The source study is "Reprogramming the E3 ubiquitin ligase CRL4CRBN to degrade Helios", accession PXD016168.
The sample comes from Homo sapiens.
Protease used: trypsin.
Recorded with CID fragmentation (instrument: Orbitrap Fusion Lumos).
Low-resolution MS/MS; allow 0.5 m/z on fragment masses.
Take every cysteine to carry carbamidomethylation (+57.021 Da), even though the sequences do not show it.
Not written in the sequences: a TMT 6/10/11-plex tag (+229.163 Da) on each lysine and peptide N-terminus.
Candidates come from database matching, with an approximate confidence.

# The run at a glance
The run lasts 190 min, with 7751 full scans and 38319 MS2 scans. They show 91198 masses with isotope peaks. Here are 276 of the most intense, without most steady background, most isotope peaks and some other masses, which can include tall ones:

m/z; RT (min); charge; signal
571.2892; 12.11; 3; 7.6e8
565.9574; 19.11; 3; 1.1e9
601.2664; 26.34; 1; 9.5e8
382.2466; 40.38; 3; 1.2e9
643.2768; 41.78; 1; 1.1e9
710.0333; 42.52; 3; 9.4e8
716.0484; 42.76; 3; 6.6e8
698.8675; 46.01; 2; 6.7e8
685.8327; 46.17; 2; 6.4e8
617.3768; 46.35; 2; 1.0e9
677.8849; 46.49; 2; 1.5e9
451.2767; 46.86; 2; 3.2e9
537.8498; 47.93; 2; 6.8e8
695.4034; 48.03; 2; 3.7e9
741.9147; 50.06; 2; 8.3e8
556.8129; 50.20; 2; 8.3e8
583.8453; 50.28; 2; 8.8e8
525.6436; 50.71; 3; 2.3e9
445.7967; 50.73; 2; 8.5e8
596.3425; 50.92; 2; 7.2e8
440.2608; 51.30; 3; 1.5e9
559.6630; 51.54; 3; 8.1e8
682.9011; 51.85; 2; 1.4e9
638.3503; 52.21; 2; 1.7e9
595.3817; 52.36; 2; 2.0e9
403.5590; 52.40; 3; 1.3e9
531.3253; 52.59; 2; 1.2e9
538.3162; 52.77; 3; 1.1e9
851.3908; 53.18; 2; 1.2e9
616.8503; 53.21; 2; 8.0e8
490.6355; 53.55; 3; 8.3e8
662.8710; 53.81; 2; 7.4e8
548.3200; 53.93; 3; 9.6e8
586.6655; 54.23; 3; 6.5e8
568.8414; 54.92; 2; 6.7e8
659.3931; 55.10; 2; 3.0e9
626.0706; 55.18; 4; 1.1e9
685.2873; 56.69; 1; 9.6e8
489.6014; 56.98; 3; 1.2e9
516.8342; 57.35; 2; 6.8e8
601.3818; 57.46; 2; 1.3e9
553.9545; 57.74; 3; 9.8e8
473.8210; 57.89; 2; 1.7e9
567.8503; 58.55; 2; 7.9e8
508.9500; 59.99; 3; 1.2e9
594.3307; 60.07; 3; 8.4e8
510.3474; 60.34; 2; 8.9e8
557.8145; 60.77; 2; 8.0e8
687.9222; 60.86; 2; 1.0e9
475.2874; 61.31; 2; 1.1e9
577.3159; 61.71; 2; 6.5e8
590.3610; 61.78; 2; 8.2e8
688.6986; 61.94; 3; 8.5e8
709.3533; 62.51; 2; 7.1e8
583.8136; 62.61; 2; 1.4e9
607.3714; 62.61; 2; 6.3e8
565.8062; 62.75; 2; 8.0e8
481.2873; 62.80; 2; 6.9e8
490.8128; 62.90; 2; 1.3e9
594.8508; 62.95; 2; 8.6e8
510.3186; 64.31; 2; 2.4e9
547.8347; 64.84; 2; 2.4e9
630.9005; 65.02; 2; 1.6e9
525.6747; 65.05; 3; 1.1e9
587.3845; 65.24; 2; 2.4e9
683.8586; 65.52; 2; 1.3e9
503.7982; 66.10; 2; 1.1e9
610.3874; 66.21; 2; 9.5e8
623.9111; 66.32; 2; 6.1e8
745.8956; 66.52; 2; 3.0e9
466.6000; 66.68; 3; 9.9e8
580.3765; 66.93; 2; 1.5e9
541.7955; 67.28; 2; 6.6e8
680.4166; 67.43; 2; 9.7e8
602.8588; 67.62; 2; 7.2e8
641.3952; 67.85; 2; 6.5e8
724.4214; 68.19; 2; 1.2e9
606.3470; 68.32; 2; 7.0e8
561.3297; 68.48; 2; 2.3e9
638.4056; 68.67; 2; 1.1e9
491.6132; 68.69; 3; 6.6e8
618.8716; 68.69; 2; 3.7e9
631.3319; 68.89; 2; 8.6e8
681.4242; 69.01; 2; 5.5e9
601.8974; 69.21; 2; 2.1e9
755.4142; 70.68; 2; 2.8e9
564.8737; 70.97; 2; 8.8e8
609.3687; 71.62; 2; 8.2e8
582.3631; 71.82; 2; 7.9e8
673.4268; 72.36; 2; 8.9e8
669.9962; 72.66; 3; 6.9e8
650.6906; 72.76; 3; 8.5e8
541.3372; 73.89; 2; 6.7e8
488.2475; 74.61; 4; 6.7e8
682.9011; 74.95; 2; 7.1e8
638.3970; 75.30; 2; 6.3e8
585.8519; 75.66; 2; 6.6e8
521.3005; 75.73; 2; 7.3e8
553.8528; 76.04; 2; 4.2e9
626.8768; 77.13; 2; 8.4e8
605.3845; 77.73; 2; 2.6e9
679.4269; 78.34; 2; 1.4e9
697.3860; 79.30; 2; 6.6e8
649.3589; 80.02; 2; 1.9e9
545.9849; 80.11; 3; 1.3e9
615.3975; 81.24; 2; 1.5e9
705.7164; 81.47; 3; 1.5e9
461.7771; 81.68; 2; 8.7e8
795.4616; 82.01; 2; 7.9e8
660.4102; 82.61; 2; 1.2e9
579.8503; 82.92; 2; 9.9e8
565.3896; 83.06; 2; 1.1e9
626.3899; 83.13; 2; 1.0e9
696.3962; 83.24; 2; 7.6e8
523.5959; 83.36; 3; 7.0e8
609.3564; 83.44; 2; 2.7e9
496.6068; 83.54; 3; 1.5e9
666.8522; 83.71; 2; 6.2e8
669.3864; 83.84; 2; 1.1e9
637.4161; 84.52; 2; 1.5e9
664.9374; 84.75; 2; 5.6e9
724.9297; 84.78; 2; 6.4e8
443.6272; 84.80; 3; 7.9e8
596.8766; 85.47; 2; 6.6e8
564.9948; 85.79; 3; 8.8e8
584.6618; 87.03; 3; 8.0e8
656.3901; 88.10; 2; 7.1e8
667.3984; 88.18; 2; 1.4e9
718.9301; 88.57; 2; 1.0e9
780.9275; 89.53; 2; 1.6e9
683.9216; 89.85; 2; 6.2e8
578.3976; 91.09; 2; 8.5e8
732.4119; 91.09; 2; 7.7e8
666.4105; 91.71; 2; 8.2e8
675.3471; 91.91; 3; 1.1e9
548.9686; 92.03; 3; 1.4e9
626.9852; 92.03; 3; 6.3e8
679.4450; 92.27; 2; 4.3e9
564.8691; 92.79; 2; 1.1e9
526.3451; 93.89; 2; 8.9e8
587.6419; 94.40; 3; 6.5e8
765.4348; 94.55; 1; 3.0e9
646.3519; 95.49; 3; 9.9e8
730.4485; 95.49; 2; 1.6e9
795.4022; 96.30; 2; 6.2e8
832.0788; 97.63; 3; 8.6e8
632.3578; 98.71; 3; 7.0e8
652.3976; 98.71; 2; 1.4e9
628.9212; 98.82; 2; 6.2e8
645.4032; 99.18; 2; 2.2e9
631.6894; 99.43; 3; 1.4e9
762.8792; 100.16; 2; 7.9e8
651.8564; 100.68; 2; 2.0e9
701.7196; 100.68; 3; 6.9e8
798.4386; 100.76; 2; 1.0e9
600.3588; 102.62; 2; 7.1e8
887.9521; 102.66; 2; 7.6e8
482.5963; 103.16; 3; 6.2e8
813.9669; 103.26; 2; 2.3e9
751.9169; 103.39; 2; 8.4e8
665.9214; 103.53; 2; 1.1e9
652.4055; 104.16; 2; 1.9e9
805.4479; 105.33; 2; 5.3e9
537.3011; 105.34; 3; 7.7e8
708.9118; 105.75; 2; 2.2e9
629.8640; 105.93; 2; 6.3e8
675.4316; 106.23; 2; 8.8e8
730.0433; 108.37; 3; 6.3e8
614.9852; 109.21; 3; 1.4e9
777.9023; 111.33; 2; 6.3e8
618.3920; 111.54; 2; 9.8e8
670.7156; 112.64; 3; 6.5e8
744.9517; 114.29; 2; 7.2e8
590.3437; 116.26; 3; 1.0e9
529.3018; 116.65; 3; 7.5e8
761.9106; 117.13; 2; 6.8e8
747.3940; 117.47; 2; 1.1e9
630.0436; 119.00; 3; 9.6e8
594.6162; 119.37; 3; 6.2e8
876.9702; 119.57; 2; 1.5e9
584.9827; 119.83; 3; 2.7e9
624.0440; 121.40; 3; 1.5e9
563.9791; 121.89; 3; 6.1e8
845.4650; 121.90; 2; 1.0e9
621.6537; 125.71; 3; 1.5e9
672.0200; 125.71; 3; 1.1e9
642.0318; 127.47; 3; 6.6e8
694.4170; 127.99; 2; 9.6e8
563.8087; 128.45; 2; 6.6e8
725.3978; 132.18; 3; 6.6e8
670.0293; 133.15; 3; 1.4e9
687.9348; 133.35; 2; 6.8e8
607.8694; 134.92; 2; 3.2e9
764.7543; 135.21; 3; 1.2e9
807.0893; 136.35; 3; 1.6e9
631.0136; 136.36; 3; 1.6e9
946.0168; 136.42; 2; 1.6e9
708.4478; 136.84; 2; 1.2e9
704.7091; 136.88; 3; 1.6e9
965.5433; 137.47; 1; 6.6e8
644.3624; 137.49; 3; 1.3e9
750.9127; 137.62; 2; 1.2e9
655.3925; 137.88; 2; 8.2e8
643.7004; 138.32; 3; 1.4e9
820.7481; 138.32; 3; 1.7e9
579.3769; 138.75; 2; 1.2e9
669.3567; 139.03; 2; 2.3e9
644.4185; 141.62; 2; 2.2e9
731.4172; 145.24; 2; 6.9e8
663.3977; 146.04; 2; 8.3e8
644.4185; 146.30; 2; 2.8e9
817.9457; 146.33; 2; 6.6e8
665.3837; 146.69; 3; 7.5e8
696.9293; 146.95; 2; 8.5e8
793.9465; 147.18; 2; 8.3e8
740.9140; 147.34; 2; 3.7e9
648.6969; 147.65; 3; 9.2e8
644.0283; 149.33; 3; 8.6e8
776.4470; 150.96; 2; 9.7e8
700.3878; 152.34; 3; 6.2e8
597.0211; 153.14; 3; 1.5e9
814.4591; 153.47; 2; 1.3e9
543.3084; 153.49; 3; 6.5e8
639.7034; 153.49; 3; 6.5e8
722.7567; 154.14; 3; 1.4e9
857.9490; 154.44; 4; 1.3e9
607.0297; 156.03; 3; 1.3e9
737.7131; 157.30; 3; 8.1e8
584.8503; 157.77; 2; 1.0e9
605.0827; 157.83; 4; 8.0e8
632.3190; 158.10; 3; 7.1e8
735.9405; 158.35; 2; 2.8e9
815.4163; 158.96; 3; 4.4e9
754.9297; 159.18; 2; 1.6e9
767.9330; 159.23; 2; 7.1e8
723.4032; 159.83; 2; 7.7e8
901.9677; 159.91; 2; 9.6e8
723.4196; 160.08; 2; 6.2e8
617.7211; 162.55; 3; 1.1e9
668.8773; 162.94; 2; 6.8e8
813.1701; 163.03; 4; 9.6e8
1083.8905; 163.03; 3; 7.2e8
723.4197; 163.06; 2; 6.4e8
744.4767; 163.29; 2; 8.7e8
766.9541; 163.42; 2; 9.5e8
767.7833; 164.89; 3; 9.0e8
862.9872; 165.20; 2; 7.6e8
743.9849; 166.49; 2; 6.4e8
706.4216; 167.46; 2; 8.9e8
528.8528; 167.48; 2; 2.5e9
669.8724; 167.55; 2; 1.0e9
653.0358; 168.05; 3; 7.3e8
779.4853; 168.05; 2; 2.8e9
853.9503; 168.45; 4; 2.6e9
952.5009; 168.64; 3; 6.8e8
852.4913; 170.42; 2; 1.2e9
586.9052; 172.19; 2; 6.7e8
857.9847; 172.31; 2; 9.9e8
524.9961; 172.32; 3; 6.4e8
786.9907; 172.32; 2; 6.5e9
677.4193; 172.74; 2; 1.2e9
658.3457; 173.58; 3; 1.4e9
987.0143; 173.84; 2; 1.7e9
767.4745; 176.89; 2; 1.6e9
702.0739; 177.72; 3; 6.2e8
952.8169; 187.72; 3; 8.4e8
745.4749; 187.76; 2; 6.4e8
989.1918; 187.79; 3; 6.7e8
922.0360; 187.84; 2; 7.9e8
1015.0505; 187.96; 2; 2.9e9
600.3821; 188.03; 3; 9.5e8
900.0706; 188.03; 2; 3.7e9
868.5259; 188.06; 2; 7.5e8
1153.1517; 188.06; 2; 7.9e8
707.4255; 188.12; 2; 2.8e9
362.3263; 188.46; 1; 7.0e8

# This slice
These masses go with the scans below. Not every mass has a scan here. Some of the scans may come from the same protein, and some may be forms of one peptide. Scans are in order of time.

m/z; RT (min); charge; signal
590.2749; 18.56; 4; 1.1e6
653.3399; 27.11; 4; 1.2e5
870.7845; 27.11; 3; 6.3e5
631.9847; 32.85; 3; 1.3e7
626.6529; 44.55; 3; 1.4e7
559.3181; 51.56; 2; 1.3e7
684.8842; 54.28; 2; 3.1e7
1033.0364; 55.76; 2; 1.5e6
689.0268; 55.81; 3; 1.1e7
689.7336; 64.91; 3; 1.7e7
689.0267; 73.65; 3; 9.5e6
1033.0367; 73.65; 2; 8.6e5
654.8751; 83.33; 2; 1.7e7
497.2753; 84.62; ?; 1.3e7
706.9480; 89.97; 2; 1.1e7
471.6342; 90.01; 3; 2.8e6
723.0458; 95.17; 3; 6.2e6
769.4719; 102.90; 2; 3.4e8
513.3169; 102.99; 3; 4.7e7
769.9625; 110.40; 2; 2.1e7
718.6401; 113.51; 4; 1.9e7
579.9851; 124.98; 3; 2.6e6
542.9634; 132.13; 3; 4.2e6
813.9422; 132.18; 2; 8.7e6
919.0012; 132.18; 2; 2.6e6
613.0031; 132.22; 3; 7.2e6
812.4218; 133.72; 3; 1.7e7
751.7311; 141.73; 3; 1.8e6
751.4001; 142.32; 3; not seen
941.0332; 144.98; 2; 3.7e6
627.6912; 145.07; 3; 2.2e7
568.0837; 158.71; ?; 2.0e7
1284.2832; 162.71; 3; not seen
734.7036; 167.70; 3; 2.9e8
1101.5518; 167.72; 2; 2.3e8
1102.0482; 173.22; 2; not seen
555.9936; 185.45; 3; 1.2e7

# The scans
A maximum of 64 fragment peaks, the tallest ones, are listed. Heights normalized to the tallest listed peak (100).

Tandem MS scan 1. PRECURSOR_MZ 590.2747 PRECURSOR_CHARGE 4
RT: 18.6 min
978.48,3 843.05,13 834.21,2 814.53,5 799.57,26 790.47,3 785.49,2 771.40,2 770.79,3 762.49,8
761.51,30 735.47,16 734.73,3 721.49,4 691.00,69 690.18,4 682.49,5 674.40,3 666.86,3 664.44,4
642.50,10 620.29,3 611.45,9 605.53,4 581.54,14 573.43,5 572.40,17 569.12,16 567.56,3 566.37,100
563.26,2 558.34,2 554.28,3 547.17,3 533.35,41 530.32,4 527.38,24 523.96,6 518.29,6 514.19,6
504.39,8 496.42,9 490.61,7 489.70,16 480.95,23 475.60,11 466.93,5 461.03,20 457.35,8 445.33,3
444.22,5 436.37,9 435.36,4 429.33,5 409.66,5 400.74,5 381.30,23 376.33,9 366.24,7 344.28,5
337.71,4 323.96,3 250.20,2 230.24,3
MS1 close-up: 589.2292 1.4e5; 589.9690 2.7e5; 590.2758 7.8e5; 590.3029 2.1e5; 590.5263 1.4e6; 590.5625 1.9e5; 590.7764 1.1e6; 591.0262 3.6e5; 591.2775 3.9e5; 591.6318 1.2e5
Candidate: CHFGSCPPCHQPCQK (confident)
Protein: NF-X1-type zinc finger protein NFXL1 (NFXL1, Q6ZNB6)
Peak assignments:
ion	m/z
y1	376.33
y4^2+	381.30
y9^3+	461.03
b6^2+	489.70
y2	504.39
b2	527.38
b11^3+	533.35
y13^3+	611.45
y8^2+	642.50
y3	664.44
b9^2+	666.86
b3	674.40
y9^2+	691.00
b10^2+	735.47
y4	761.51
y4 13C	762.49
b11^2+	799.57
y11^2+	814.53
y12^2+	843.05
b6	978.48

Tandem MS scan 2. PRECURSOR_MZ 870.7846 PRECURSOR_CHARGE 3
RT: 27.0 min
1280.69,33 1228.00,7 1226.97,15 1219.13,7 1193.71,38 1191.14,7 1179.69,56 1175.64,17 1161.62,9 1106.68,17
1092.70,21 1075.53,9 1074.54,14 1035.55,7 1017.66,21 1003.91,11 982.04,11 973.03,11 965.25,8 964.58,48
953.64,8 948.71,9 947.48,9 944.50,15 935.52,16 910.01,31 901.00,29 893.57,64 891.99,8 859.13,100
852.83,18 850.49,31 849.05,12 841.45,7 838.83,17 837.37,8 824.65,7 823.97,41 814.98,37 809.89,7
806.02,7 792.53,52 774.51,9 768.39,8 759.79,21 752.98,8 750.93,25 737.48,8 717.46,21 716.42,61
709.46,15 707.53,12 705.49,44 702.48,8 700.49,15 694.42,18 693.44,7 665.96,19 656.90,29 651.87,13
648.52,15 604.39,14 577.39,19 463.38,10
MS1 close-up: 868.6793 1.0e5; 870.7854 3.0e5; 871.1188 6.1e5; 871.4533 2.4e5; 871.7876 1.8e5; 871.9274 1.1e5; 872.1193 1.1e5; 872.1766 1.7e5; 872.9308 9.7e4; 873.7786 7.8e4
Candidate: SSSIIGSSSASHTSQATSGANSK (confident)
Protein: RecQ-like DNA helicase BLM (BLM, P54132)
Peak assignments:
ion	m/z
y2	463.38
y3	577.39
b4	604.39
y4	648.52
b12-H2O^2+	656.90
b12^2+	665.96
y12-H2O^2+ or b5-NH3	700.49
y5	705.49
b13-H2O^2+ or y20^3+	707.53
y12^2+	709.46
b13^2+	716.42
b14-H2O^2+	750.93
y13^2+	752.98
b6	774.51
y6	792.53
b15-H2O^2+	814.98
b15^2+	823.97
b16-H2O^2+	850.49
y7	893.57
b17-H2O^2+	901.00
b17^2+	910.01
b18-H2O^2+	944.50
y18^2+ or y8-NH3	947.48
b18^2+	953.64
y8	964.58
b19-H2O^2+	973.03
b19^2+	982.04
b9-H2O or b20^2+	1017.66
b9	1035.55
b21^2+ or y9-H2O	1074.54
y9	1092.70
b10	1106.68
b11-H2O	1175.64
y10	1179.69
b11	1193.71
y11	1280.69

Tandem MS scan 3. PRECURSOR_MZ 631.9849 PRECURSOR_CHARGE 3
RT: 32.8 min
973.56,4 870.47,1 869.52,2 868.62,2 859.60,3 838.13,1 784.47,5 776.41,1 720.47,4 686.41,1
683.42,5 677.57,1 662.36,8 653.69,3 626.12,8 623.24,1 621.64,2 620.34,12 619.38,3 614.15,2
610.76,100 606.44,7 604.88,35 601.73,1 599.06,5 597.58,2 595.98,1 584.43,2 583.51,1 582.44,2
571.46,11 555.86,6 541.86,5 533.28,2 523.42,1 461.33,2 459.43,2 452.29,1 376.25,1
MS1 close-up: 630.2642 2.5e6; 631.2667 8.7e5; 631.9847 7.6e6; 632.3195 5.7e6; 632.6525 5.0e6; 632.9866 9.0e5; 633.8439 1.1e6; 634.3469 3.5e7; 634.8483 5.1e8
Candidate: ILDCQNHTCM[+15.9949]K (confident)
Protein: NF-X1-type zinc finger protein NFXL1 (NFXL1, Q6ZNB6)
Peak assignments:
ion	m/z
b7^2+	555.86
b3	571.46
b8^2+	606.44
parent-H2O^3+	626.12
y8^2+	662.36
y3	683.42
y4	784.47
b5	859.60
b6	973.56

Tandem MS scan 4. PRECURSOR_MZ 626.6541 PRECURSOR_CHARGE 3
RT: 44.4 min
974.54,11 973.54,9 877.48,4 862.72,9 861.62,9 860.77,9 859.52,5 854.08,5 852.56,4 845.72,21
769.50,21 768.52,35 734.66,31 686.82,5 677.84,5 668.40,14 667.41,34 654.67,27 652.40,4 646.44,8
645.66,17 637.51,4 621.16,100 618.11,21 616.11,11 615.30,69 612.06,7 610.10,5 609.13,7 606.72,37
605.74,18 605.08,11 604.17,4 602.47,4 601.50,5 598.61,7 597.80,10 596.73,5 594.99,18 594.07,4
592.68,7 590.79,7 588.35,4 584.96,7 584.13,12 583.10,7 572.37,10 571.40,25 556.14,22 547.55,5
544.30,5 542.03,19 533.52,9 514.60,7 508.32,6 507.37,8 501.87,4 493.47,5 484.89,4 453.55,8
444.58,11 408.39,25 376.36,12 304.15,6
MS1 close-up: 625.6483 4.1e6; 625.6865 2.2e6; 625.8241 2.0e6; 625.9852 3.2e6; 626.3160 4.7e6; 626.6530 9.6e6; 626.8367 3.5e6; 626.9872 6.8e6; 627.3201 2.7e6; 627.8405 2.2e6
Compared with scan 3, this peptide measures about 15.99 Da lighter. Shared peaks include scan 3's b3, b5, b6, b7^2+ and b8^2+. Moved by the same mass, divided by the ion's charge: scan 3's y3 to 667.41, y8^2+ to 654.67.
Candidate: ILDCQNHTCMK (confident)
Protein: NF-X1-type zinc finger protein NFXL1 (NFXL1, Q6ZNB6)
Peak assignments:
ion	m/z
y1	376.36
y5^2+	453.55
y2	507.37
b7^2+	556.14
b3	571.40
b3 13C	572.37
b8^2+	606.72
y8^2+	654.67
y3	667.41
y3 13C	668.40
y4 or y10^2+	768.52
b5	859.52
b6	973.54

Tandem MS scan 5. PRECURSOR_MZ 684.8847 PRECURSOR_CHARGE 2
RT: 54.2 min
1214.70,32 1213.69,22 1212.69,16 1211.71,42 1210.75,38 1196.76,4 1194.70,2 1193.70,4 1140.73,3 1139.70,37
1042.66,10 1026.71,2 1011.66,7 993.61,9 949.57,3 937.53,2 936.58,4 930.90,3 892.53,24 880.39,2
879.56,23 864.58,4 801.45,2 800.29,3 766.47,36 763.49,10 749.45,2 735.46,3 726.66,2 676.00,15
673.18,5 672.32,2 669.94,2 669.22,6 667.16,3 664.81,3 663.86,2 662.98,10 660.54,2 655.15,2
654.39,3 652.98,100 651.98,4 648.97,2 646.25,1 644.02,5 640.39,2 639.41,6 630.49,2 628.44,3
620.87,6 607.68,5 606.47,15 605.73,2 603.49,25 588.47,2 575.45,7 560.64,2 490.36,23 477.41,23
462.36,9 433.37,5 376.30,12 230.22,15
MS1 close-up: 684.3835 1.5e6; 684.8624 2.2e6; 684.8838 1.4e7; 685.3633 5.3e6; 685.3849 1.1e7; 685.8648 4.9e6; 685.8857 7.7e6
Candidate: PYLCETK (confident)
Protein: NF-X1-type zinc finger protein NFXL1 (NFXL1, Q6ZNB6)
Peak assignments:
ion	m/z
y1	376.30
a2	462.36
y2	477.41
b2	490.36
a3	575.45
y3-H2O	588.47
b3	603.49
y3	606.47
parent-H2O^2+	676.00
a4	735.46
y4-NH3	749.45
b4	763.49
y4	766.47
a5	864.58
y5	879.56
y5 13C	880.39
b5	892.53
b6	993.61
y6	1042.66

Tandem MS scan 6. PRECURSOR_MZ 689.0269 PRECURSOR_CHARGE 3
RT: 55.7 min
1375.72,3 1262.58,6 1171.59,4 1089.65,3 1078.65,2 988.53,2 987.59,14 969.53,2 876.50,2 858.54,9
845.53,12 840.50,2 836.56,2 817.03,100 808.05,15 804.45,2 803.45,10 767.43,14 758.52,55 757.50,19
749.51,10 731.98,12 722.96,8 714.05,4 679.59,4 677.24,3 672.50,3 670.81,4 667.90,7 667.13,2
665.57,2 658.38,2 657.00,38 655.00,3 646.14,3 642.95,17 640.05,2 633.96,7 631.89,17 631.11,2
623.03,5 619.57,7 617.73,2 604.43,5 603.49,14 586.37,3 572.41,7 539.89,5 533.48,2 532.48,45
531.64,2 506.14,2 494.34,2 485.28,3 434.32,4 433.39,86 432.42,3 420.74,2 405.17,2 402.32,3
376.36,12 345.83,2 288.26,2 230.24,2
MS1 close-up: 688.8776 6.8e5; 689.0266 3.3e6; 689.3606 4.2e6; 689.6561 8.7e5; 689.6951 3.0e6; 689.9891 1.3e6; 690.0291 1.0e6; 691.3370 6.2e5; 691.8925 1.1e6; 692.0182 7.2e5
Candidate: ENVNATEN[+0.9840]CISAVGK (confident)
Protein: Importin-5 (IPO5, O00410)
Peak assignments:
ion	m/z
y1	376.36
y6^2+	402.32
y2	433.39
y2 13C	434.32
b7-H2O^2+	485.28
y3	532.48
y3 13C	533.48
y8^2+	539.89
b3	572.41
y4-NH3	586.37
y4	603.49
b9-H2O^2+	623.03
b9^2+	631.89
y10^2+	655.00
y5-H2O	672.50
b10-H2O^2+	679.59
b11-H2O^2+	722.96
b11^2+	731.98
b5	757.50
b12-H2O^2+	758.52
b12^2+	767.43
y6	803.45
y6 13C	804.45
b13-H2O^2+	808.05
b13^2+	817.03
b6	858.54
b7	987.59
b7 13C	988.53
y8	1078.65
b9	1262.58
b10	1375.72

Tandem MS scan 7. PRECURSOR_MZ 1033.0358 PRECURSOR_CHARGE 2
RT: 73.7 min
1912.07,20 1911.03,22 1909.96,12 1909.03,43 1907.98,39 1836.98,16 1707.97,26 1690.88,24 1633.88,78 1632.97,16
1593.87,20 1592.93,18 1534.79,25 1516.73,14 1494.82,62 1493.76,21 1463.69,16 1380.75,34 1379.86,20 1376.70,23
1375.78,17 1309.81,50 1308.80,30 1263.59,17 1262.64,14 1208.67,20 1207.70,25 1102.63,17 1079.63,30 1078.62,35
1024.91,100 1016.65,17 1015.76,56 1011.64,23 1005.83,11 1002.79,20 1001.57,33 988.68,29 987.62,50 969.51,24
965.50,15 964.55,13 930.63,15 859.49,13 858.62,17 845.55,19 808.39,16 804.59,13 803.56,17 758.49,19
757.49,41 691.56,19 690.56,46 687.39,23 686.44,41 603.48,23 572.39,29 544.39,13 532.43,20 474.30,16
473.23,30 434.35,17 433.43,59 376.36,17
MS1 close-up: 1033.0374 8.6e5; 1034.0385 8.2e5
Same neutral mass as scan 6, at another charge, but 18 min later. Shared peaks include scan 6's b9, b10, y1, y2, y3, y4, y6 and y8.
Candidate: ENVNATEN[+0.9840]CISAVGK (confident)
Protein: Importin-5 (IPO5, O00410)
Peak assignments:
ion	m/z
y1	376.36
y2	433.43
y2 13C	434.35
b2	473.23
y3	532.43
a3	544.39
b3	572.39
y4	603.48
b4	686.44
b4 13C	687.39
y5 or y11^2+	690.56
b5	757.49
b5 13C	758.49
y6	803.56
b6	858.62
b7-H2O	969.51
b7	987.62
b7 13C	988.68
parent-NH3^2+	1024.91
y8	1078.62
y8 13C	1079.63
b8	1102.63
y9	1207.70
y9 13C	1208.67
b9	1262.64
y10	1308.80
b10	1375.78
y11	1379.86
y12	1493.76
b12-NH3	1516.73
y13	1592.93
y13 13C	1593.87
b13	1632.97

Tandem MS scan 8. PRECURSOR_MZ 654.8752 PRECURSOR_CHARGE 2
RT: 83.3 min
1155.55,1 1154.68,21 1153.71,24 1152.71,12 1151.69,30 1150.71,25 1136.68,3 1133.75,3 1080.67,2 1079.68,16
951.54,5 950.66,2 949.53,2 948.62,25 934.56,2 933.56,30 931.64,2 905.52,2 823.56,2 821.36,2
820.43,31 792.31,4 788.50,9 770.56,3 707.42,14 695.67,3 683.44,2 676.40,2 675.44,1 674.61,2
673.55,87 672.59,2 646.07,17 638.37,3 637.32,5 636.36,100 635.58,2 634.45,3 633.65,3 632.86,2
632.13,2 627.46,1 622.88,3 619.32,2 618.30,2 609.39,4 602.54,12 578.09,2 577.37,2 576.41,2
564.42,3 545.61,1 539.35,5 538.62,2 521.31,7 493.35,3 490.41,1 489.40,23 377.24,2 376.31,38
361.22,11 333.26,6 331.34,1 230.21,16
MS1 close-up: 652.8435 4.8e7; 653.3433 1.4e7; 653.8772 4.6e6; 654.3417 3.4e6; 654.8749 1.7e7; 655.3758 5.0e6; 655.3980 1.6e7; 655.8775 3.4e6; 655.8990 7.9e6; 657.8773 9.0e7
Candidate: MCDALIK (confident)
Protein: Importin-5 (IPO5, O00410)
Peak assignments:
ion	m/z
a1	333.26
b1	361.22
y1	376.31
y1 13C	377.24
y2	489.40
y2 13C	490.41
a2	493.35
b2	521.31
y3	602.54
b3-H2O	618.30
b3	636.36
b3 13C	637.32
parent-H2O^2+	646.07
y4	673.55
y4 13C	674.61
b4	707.42
y5-H2O	770.56
y5	788.50
b5	820.43
b5 13C	821.36
y6-NH3	931.64
b6	933.56
b6 13C	934.56
y6	948.62
y6 13C	949.53

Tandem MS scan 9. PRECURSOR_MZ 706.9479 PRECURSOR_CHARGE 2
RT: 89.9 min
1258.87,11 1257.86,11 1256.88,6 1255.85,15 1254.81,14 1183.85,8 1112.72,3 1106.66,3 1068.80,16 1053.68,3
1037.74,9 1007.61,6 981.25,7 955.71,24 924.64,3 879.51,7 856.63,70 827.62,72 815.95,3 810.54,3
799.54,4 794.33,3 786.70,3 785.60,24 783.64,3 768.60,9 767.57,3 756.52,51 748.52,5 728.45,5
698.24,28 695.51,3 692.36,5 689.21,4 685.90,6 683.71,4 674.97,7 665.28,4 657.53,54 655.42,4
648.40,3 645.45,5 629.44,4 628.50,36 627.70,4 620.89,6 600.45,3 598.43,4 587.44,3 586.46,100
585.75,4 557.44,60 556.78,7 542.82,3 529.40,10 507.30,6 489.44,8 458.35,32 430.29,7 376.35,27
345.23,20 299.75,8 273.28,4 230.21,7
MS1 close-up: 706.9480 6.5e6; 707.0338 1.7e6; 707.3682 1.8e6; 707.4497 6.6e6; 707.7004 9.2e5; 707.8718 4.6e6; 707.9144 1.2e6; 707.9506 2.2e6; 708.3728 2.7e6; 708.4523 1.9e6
Candidate: DLVAQAPLK (confident)
Protein: Metastasis-associated protein MTA2 (MTA2, O94776)
Peak assignments:
ion	m/z
b1	345.23
y1	376.35
a2	430.29
b2	458.35
y2	489.44
a3	529.40
b3	557.44
y3	586.46
y3 13C	587.44
a4	600.45
b4	628.50
b4 13C	629.44
y4	657.53
parent-H2O^2+	698.24
b5	756.52
y5-H2O	767.57
y5-NH3	768.60
y5	785.60
y5 13C	786.70
a6	799.54
b6-NH3	810.54
b6	827.62
y6	856.63
b7	924.64
y7	955.71
b8	1037.74
y8	1068.80

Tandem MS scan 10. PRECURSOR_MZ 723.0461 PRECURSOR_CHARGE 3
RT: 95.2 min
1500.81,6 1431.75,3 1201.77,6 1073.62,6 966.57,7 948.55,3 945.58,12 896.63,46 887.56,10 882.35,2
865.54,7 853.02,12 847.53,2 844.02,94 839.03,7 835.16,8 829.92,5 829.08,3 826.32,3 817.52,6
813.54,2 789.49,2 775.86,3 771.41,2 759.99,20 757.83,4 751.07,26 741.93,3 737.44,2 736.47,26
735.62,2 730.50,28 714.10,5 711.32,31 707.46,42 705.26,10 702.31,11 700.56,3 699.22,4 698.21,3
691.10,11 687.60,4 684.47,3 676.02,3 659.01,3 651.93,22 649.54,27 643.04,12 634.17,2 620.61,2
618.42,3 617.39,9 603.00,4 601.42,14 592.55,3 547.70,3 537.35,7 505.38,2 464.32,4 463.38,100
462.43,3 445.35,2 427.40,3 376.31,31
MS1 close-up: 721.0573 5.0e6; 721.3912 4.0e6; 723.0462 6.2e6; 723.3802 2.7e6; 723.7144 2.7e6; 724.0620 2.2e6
Candidate: CNILSQQQTESWSK (confident)
Protein: Protein associated with UVRAG as autophagy enhancer (RUBCNL, Q9H714)
Peak assignments:
ion	m/z
y1	376.31
y2-H2O	445.35
y2	463.38
y2 13C	464.32
b7^2+	537.35
b8^2+	601.42
b3	617.39
b3 13C	618.42
b9-H2O^2+	643.04
y3	649.54
b9^2+	651.93
y9^2+	676.02
b10-H2O^2+	707.46
b4	730.50
y4	736.47
y4 13C	737.44
b11-H2O^2+	751.07
b11^2+	759.99
a5	789.49
b5	817.52
b12-H2O^2+	844.02
y5-H2O	847.53
b12^2+	853.02
y5	865.54
b13-H2O^2+	887.56
b13^2+	896.63
b6	945.58
y6-H2O	948.55
y6	966.57
b7	1073.62
b8	1201.77
b10	1431.75
b11-H2O	1500.81

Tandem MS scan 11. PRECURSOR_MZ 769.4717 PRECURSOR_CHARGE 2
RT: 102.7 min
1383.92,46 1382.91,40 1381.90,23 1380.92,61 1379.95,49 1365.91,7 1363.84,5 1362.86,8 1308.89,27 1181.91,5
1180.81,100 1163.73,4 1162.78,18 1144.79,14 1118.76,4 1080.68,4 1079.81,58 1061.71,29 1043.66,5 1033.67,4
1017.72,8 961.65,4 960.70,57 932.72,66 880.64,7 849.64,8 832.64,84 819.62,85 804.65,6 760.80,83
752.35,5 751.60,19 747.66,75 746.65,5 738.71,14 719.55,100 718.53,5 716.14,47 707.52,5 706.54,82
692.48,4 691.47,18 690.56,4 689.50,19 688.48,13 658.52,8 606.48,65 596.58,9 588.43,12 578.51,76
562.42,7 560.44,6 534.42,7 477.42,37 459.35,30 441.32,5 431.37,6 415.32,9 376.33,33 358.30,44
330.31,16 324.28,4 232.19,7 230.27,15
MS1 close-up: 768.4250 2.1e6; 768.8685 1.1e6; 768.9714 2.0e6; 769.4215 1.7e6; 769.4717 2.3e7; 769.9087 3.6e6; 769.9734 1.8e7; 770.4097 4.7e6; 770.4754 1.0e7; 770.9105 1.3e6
Candidate: QTFLLQTTK (confident)
Protein: Metastasis-associated protein MTA2 (MTA2, O94776)
Peak assignments:
ion	m/z
a1	330.31
b1	358.30
y1	376.33
a2	431.37
b2-H2O	441.32
b2	459.35
y2	477.42
y3-H2O	560.44
y3	578.51
b3-H2O	588.43
b3	606.48
y4-H2O	688.48
y4-NH3	689.50
y4-NH3 13C	690.56
a4	691.47
y4	706.54
y4 13C	707.52
b4	719.55
parent-H2O^2+	760.80
a5	804.65
y5	819.62
b5	832.64
y6	932.72
b6	960.70
b6 13C	961.65
a7	1033.67
b7-H2O	1043.66
b7	1061.71
y7	1079.81
y7 13C	1080.68
b8-H2O	1144.79
b8	1162.78
y8	1180.81
y8 13C	1181.91

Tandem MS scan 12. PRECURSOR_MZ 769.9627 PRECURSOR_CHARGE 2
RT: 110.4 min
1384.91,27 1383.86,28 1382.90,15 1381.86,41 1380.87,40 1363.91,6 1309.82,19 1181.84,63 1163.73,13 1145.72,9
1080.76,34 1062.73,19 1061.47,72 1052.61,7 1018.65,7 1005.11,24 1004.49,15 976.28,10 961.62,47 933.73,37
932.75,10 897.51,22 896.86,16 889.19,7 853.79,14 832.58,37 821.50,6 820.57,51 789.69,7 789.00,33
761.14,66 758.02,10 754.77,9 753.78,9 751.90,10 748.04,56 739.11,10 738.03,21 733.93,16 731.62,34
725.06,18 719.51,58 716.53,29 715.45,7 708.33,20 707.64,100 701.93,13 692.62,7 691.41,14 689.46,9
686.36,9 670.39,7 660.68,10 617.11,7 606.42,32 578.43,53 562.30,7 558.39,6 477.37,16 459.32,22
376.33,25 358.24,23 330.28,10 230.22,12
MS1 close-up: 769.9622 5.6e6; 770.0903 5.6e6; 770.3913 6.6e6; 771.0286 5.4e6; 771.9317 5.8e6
Compared with scan 11, the neutral mass is about 0.98 Da heavier. The peaks in common include scan 11's b1, b2, b3, b4, b5, y1 and y2.
Candidate: QTFLLQ[+0.9840]TTK (confident)
Protein: Metastasis-associated protein MTA2 (MTA2, O94776)
Peak assignments:
ion	m/z
a1	330.28
b1	358.24
y1	376.33
b2	459.32
y2	477.37
y3 or a3	578.43
b3	606.42
y4-H2O	689.46
y4	707.64
b4	719.51
parent-H2O^2+	761.14
y5	820.57
y5 13C	821.50
b5	832.58
y6	933.73
b6	961.62
b7 or y7-H2O	1062.73
y7	1080.76
b8-H2O	1145.72
b8	1163.73
y8	1181.84

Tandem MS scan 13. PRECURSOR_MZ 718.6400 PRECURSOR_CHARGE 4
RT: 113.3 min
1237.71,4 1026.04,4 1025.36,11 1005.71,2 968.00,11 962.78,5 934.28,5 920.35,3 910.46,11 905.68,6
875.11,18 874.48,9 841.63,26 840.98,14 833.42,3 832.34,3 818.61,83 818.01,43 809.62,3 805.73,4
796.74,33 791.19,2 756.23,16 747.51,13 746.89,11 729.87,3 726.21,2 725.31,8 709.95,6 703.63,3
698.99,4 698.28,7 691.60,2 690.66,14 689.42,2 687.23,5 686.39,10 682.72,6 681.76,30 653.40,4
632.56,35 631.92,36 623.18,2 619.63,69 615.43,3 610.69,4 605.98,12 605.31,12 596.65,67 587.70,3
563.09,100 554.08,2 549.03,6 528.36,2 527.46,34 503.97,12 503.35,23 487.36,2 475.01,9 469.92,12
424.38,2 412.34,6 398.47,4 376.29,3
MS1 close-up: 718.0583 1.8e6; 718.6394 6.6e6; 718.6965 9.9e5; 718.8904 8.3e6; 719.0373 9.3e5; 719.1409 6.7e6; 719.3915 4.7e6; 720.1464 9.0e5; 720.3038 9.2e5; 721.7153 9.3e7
Candidate: QEQAHDDAIWSVAWGTNKK (confident)
Protein: Superkiller complex protein 8 (SKIC8, Q9GZS3)
Peak assignments:
ion	m/z
y1	376.29
b5^2+	412.34
y3^2+	424.38
b6^2+	469.92
y4^2+	475.01
b2	487.36
y5^2+	503.35
b7^2+	527.46
b8^2+	563.09
y6^2+	596.65
b3	615.43
b9^2+	619.63
y7^2+	631.92
y8^2+	681.76
b4	686.39
b4 13C	687.23
y9^2+	725.31
b11-H2O^2+	746.89
b11^2+	756.23
y10^2+	818.01
b13^2+	840.98
y11^2+	874.48
y12^2+ or a6	910.46
b6-H2O	920.35
y13^2+	968.00
y5	1005.71
y14^2+	1025.36
b9	1237.71

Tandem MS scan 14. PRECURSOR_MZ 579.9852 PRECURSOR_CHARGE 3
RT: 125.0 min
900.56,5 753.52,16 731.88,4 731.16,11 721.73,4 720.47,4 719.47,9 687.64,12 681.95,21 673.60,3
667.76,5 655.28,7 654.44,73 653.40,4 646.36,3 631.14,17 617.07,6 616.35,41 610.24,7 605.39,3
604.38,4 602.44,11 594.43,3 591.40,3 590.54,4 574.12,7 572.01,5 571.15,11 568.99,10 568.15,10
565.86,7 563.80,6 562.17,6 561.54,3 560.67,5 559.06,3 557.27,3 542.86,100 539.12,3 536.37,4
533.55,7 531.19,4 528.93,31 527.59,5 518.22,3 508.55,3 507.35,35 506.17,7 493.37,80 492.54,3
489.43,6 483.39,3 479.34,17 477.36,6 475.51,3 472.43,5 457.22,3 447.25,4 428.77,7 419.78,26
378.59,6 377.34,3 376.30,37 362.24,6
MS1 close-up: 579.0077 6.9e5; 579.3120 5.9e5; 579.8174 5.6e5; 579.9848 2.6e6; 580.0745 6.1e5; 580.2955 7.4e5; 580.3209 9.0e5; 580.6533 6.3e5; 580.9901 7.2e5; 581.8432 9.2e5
Candidate: NLHEDFVFMK (confident)
Protein: CD40 ligand (CD40LG, P29965)
Peak assignments:
ion	m/z
y1	376.30
b5^2+	419.78
b6^2+	493.37
y2	507.35
b7^2+	542.86
b3	594.43
b8^2+	616.35
y3	654.44
y3 13C	655.28
b9^2+	681.95
y4	753.52
y5	900.56

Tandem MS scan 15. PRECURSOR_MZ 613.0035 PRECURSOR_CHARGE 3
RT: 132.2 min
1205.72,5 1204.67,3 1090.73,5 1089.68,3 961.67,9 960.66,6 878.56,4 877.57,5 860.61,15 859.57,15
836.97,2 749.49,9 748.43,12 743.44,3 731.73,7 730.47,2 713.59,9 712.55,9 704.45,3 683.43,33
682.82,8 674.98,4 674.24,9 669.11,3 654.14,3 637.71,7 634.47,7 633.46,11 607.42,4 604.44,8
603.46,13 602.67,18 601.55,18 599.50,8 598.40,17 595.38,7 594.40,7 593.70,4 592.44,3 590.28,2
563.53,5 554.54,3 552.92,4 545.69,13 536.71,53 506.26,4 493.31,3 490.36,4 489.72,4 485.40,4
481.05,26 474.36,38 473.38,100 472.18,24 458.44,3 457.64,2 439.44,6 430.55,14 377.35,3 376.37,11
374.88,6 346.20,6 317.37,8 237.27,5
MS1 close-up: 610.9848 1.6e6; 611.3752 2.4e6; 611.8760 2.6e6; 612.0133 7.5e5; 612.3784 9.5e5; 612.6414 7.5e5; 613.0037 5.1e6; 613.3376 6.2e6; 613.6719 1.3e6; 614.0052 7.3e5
Candidate: AALINFTEDCPK (confident)
Protein: Importin-5 (IPO5, O00410)
Peak assignments:
ion	m/z
y2^2+	237.27
y3^2+	317.37
y4^2+	374.88
y1	376.37
y1 13C	377.35
b6^2+	430.55
y2	473.38
y2 13C	474.36
b7^2+	481.05
b3	485.40
y6^2+	489.72
b8-H2O^2+	536.71
b8^2+	545.69
y7^2+	563.53
b4	598.40
b4 13C	599.50
y3	633.46
b5	712.55
y4-H2O	730.47
y4	748.43
b6	859.57
y5	877.57
b7	960.66
b8	1089.68
b9	1204.67

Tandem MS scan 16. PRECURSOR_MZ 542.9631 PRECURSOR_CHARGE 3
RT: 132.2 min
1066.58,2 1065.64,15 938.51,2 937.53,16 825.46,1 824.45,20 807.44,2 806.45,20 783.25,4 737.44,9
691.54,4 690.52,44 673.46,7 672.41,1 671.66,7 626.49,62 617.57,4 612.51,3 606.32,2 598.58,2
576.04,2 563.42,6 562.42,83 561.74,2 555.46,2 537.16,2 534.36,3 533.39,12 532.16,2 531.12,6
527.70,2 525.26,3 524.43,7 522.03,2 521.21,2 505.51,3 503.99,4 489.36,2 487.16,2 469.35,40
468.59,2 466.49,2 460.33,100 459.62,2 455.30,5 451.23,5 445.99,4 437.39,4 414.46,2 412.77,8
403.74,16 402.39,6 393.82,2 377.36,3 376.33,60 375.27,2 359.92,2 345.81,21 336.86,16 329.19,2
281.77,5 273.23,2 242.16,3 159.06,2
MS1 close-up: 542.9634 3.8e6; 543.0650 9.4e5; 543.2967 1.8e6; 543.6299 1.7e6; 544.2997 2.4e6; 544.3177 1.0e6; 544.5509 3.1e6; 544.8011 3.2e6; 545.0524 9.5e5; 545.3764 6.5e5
Candidate: GSMTMSIQWK (confident)
Protein: Monofunctional C1-tetrahydrofolate synthase, mitochondrial (MTHFD1L, Q6UB35)
Peak assignments:
ion	m/z
y2^2+	281.77
y3^2+	345.81
y1	376.33
y1 13C	377.36
y4^2+	402.39
b6-H2O^2+	403.74
b6^2+	412.77
y5^2+	445.99
b7-H2O^2+	460.33
b7^2+	469.35
b8-H2O^2+	524.43
b8^2+	533.39
y2	562.42
y2 13C	563.42
b4	606.32
b9^2+	626.49
y3-NH3	673.46
y3	690.52
y3 13C	691.54
b5	737.44
b6-H2O	806.45
b6-H2O 13C	807.44
b6	824.45
b6 13C	825.46
b7	937.53
b7 13C	938.51
b8	1065.64
b8 13C	1066.58

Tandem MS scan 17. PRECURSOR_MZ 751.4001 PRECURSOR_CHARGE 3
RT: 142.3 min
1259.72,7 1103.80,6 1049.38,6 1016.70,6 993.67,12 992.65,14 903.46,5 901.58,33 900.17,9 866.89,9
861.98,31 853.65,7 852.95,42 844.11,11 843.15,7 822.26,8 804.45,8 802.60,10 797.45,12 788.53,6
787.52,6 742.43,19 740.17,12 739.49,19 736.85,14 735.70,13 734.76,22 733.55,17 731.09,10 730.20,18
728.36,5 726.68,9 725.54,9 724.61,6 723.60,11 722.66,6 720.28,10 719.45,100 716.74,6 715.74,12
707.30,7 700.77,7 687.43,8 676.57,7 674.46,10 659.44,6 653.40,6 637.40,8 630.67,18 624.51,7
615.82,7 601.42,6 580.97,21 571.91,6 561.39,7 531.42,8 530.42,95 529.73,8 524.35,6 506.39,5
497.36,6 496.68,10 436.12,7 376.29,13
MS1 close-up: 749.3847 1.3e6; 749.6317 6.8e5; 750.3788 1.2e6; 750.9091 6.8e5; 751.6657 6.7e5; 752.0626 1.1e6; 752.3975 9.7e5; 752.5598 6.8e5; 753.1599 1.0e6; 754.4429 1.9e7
Candidate: FALLQVDSGSGSDSEPGK (confident)
Protein: G kinase-anchoring protein 1 (GKAP1, Q5VSY0)
Peak assignments:
ion	m/z
y1	376.29
y3	530.42
y3 13C	531.42
b3	561.39
b9-H2O^2+	571.91
b9^2+	580.97
b10^2+	624.51
y4	659.44
b4	674.46
y12^2+	676.57
b12-H2O^2+	687.43
y5-H2O	728.36
b14-H2O^2+	788.53
b14^2+	797.45
b5	802.60
b15-H2O^2+	852.95
b15^2+	861.98
b6	901.58
b7	1016.70

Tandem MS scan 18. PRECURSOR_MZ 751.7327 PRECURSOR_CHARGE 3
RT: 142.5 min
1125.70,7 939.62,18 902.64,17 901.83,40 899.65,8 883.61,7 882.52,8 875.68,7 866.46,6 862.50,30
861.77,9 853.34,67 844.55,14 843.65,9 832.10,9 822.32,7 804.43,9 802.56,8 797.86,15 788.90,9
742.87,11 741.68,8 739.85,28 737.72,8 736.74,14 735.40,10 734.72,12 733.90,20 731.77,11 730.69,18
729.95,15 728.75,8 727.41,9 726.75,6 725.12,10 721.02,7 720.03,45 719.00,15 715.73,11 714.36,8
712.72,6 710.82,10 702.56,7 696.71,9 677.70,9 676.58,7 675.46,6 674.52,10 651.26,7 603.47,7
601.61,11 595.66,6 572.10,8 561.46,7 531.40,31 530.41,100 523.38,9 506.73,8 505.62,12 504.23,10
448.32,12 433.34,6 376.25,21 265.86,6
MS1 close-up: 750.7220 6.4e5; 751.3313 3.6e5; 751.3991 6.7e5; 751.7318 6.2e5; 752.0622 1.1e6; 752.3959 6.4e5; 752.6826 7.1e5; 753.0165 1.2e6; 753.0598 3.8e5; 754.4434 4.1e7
Candidate: FALLQVDSGSGSDSEPGK selected as M+1 (fairly confident)
Protein: G kinase-anchoring protein 1 (GKAP1, Q5VSY0)
Peak assignments:
ion	m/z
y3^2+	265.86
y1	376.25
y2	433.34
b2	448.32
y3	530.41
y3 13C	531.40
b3	561.46
b9-H2O^2+	572.10
b4	674.52
y12^2+	676.58
b12^2+	696.71
b14^2+	797.86
b5	802.56
y6-NH3	844.55
b15-H2O^2+	853.34
b6 or b16-H2O^2+	901.83

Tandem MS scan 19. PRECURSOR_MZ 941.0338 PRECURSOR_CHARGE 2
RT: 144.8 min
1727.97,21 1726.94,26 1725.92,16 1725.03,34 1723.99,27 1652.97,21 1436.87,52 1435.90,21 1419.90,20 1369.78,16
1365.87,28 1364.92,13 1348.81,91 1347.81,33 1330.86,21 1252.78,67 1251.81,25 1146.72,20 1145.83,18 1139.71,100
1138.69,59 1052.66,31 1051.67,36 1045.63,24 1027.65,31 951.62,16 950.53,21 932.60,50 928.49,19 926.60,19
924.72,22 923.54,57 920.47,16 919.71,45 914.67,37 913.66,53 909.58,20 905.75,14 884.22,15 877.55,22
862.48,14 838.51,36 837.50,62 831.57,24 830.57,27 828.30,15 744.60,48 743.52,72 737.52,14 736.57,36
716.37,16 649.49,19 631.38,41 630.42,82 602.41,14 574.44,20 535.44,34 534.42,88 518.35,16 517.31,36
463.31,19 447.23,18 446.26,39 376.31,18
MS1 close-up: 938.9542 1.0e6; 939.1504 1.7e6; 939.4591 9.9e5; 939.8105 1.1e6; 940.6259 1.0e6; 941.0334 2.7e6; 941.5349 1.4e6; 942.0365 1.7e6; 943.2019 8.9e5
Candidate: SEALLSTLTSDASK (confident)
Protein: Inhibitor of growth protein 3 (ING3, Q9NXR8)
Peak assignments:
ion	m/z
y1	376.31
b2	446.26
y2	463.31
b3	517.31
b3 13C	518.35
y3	534.42
y3 13C	535.44
a4	602.41
b4	630.42
b4 13C	631.38
y4	649.49
y5	736.57
y5 13C	737.52
b5	743.52
b6	830.57
y6	837.50
y6 13C	838.51
y7	950.53
y7 13C	951.62
y8	1051.67
y8 13C	1052.66
y9	1138.69
b9	1145.83
y10	1251.81
b11	1347.81
y11	1364.92
y12	1435.90

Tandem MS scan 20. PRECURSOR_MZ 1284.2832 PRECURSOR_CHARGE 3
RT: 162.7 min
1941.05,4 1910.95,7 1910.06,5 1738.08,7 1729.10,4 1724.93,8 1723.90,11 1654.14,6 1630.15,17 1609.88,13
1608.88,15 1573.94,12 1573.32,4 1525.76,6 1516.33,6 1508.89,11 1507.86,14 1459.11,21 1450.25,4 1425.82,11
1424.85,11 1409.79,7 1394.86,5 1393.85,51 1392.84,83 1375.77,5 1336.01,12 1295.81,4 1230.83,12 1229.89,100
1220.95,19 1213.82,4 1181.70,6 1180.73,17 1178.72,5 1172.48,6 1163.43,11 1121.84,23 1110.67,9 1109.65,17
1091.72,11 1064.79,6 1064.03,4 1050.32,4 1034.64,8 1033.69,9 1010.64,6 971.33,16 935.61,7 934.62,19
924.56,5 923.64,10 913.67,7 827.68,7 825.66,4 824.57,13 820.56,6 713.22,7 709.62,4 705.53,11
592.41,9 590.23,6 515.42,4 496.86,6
Candidate: SVVGHDVSVSVETQ[+0.9840]GDDWDTDPDFVNDISEK (tentative)
Protein: Hematopoietic lineage cell-specific protein (HCLS1, P14317), if the peptide is right
Peak assignments:
ion	m/z
b3	515.42
y3	592.41
y4	705.53
b5	709.62
y5	820.56
b6	824.57
b6 13C	825.66
b7	923.64
b7 13C	924.56
y6	934.62
y6 13C	935.61
b17^2+	971.33
b8	1010.64
y7	1033.69
b18^2+	1064.79
b9-H2O	1091.72
b9	1109.65
b9 13C	1110.67
y18^2+ or b20-H2O^2+	1163.43
b20^2+	1172.48
b10-H2O	1178.72
y8	1180.73
y8 13C	1181.70
b21^2+	1229.89
b23^2+	1336.01
y10-NH3	1375.77
y10	1392.84
y10 13C	1393.85
b24^2+	1409.79
b12	1424.85
b12 13C	1425.82
b25-H2O^2+	1450.25
b25^2+	1459.11
y11	1507.86
y11 13C	1508.89
b26^2+	1516.33
b13	1525.76
b27^2+	1573.94
y12	1608.88
y12 13C	1609.88
b28^2+	1630.15
y13	1723.90
y13 13C	1724.93
y14	1910.06

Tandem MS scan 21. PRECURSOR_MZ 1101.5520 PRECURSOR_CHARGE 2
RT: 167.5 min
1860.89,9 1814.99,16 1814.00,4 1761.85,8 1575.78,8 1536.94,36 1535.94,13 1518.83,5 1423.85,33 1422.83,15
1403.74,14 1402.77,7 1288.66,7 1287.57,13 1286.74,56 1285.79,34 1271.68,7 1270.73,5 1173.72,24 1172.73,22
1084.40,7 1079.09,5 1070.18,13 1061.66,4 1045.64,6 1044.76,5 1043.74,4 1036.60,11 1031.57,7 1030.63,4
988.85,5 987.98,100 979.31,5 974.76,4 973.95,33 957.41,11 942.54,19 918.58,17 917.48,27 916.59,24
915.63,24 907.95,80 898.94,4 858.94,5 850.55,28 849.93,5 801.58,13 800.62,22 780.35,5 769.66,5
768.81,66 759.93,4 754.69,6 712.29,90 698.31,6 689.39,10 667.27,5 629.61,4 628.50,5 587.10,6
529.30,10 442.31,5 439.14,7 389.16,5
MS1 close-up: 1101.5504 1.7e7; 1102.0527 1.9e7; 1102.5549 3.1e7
Candidate: IVSVGDDQEIHIYDCPI (confident)
Protein: Superkiller complex protein 8 (SKIC8, Q9GZS3)
Peak assignments:
ion	m/z
y3	389.16
b2	442.31
b3	529.30
b4	628.50
y5	667.27
b11^2+	712.29
b12^2+	768.81
y6	780.35
b6	800.62
b6 13C	801.58
b14^2+	907.95
b7	915.63
y7	917.48
y7 13C	918.58
y8	1030.63
b8	1043.74
b9	1172.73
y10-NH3	1270.73
b10	1285.79
y11	1402.77
b11	1422.83
b12-NH3	1518.83
b12	1535.94
b14	1814.00

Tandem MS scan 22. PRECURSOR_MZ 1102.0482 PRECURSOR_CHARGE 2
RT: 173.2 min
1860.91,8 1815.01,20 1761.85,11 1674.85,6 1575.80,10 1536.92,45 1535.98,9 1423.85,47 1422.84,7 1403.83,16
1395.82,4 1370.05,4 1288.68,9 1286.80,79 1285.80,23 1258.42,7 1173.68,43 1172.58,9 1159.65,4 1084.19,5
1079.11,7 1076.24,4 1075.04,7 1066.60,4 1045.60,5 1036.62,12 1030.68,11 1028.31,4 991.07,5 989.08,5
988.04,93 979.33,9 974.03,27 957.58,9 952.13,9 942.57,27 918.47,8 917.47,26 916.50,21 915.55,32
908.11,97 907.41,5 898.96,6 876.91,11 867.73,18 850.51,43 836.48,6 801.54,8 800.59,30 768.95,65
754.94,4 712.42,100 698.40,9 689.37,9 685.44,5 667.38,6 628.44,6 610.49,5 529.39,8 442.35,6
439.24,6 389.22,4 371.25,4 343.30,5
Relative to scan 21, the neutral mass is about 0.99 Da heavier. Shared peaks include that scan's b7, b11^2+, b12^2+, b14^2+, y3, y5, y7 and y8.
Candidate: IVSVGDDQ[+0.9840]EIHIYDCPI (confident)
Protein: Superkiller complex protein 8 (SKIC8, Q9GZS3)
Peak assignments:
ion	m/z
b1	343.30
y3-H2O	371.25
y3	389.22
b2	442.35
b3	529.39
b4-H2O	610.49
b4	628.44
y5	667.38
b5	685.44
b11^2+	712.42
b12^2+	768.95
b6	800.59
b6 13C	801.54
b13^2+	850.51
b14^2+	908.11
b7	915.55
b7 13C	916.50
y7	917.47
y7 13C	918.47
b15^2+	988.04
y8	1030.68
b16^2+	1036.62
y9	1159.65
b9	1173.68
b10	1286.80
y10	1288.68
a11	1395.82
y11	1403.83
b11	1423.85
b12	1536.92
y13	1575.80
y14	1674.85
y15	1761.85
b14	1815.01
y16	1860.91

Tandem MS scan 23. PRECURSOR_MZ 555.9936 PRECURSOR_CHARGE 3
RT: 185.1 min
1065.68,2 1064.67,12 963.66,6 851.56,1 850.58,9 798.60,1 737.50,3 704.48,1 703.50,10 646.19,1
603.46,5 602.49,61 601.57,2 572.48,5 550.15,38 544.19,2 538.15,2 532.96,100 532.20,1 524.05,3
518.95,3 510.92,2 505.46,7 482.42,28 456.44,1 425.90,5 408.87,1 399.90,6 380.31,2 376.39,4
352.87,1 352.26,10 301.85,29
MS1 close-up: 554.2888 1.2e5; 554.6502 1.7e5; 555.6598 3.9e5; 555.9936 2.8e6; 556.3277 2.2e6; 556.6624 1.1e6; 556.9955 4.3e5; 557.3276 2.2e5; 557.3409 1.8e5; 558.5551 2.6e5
Candidate: FSLCILTPEK (confident)
Protein: Myosin phosphatase Rho-interacting protein (MPRIP, Q6WCQ1)
Peak assignments:
ion	m/z
y3^2+	301.85
y4^2+	352.26
y1	376.39
y5-H2O^2+	399.90
b5^2+	425.90
b6^2+	482.42
y2	505.46
b7-H2O^2+	524.05
b7^2+	532.96
parent-H2O^3+	550.15
b8-H2O^2+	572.48
y3	602.49
y3 13C	603.46
y4	703.50
y4 13C	704.48
b4	737.50
b5	850.58
b5 13C	851.56
b6	963.66
b7	1064.67
b7 13C	1065.68

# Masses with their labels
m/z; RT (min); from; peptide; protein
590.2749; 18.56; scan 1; CHFGSCPPCHQPCQK; NFXL1
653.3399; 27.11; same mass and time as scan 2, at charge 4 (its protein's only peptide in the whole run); SSSIIGSSSASHTSQATSGANSK; BLM (rests on one peptide)
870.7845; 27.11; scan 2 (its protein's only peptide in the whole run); SSSIIGSSSASHTSQATSGANSK; BLM (rests on one peptide)
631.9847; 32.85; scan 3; ILDCQNHTCM[+15.9949]K; NFXL1
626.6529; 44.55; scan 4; ILDCQNHTCMK; NFXL1
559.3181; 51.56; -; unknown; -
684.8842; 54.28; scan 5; PYLCETK; NFXL1
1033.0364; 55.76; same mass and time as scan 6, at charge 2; ENVNATEN[+0.9840]CISAVGK; IPO5
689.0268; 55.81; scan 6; ENVNATEN[+0.9840]CISAVGK; IPO5
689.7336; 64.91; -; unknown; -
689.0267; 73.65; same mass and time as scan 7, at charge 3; ENVNATEN[+0.9840]CISAVGK; IPO5
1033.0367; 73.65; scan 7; ENVNATEN[+0.9840]CISAVGK; IPO5
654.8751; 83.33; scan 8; MCDALIK; IPO5
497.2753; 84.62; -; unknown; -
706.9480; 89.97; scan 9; DLVAQAPLK; MTA2
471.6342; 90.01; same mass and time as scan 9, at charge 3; DLVAQAPLK; MTA2
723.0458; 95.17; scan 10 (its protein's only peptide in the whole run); CNILSQQQTESWSK; RUBCNL (rests on one peptide)
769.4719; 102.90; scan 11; QTFLLQTTK; MTA2
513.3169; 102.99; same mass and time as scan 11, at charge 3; QTFLLQTTK; MTA2
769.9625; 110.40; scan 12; QTFLLQ[+0.9840]TTK; MTA2
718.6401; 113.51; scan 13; QEQAHDDAIWSVAWGTNKK; SKIC8
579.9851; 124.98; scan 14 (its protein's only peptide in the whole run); NLHEDFVFMK; CD40LG (rests on one peptide)
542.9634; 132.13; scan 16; GSMTMSIQWK; MTHFD1L
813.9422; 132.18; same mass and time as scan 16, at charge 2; GSMTMSIQWK; MTHFD1L
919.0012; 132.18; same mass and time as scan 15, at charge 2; AALINFTEDCPK; IPO5
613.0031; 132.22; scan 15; AALINFTEDCPK; IPO5
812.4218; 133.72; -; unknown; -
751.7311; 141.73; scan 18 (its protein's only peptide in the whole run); FALLQVDSGSGSDSEPGK selected as M+1; GKAP1 (rests on one peptide)
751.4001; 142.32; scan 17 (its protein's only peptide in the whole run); FALLQVDSGSGSDSEPGK; GKAP1 (rests on one peptide)
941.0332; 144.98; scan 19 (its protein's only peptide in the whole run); SEALLSTLTSDASK; ING3 (rests on one peptide)
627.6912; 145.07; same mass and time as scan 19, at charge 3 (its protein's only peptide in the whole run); SEALLSTLTSDASK; ING3 (rests on one peptide)
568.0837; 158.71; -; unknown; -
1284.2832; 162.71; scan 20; SVVGHDVSVSVETQ[+0.9840]GDDWDTDPDFVNDISEK (uncertain); HCLS1, if the peptide is right
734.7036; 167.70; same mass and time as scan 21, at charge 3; IVSVGDDQEIHIYDCPI; SKIC8
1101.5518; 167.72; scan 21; IVSVGDDQEIHIYDCPI; SKIC8
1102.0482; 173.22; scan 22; IVSVGDDQ[+0.9840]EIHIYDCPI; SKIC8
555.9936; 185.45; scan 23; FSLCILTPEK; MPRIP

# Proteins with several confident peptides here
- Scans 1, 3, 4 and 5: 3 peptides of NF-X1-type zinc finger protein NFXL1 (NFXL1, Q6ZNB6). These scans cover residues 463-469, 570-584 and 667-677 of its 911 residues.
- Scans 6, 7, 8 and 15: 3 peptides of Importin-5 (IPO5, O00410). These scans cover residues 464-475, 749-755 and 964-978 of its 1097 residues.
- Scans 9, 11 and 12: 2 peptides of Metastasis-associated protein MTA2 (MTA2, O94776). These scans cover residues 452-460 and 523-531 of its 668 residues.
- Scans 13, 21 and 22: 2 peptides of Superkiller complex protein 8 (SKIC8, Q9GZS3). These scans cover residues 11-29 and 289-305 of its 305 residues.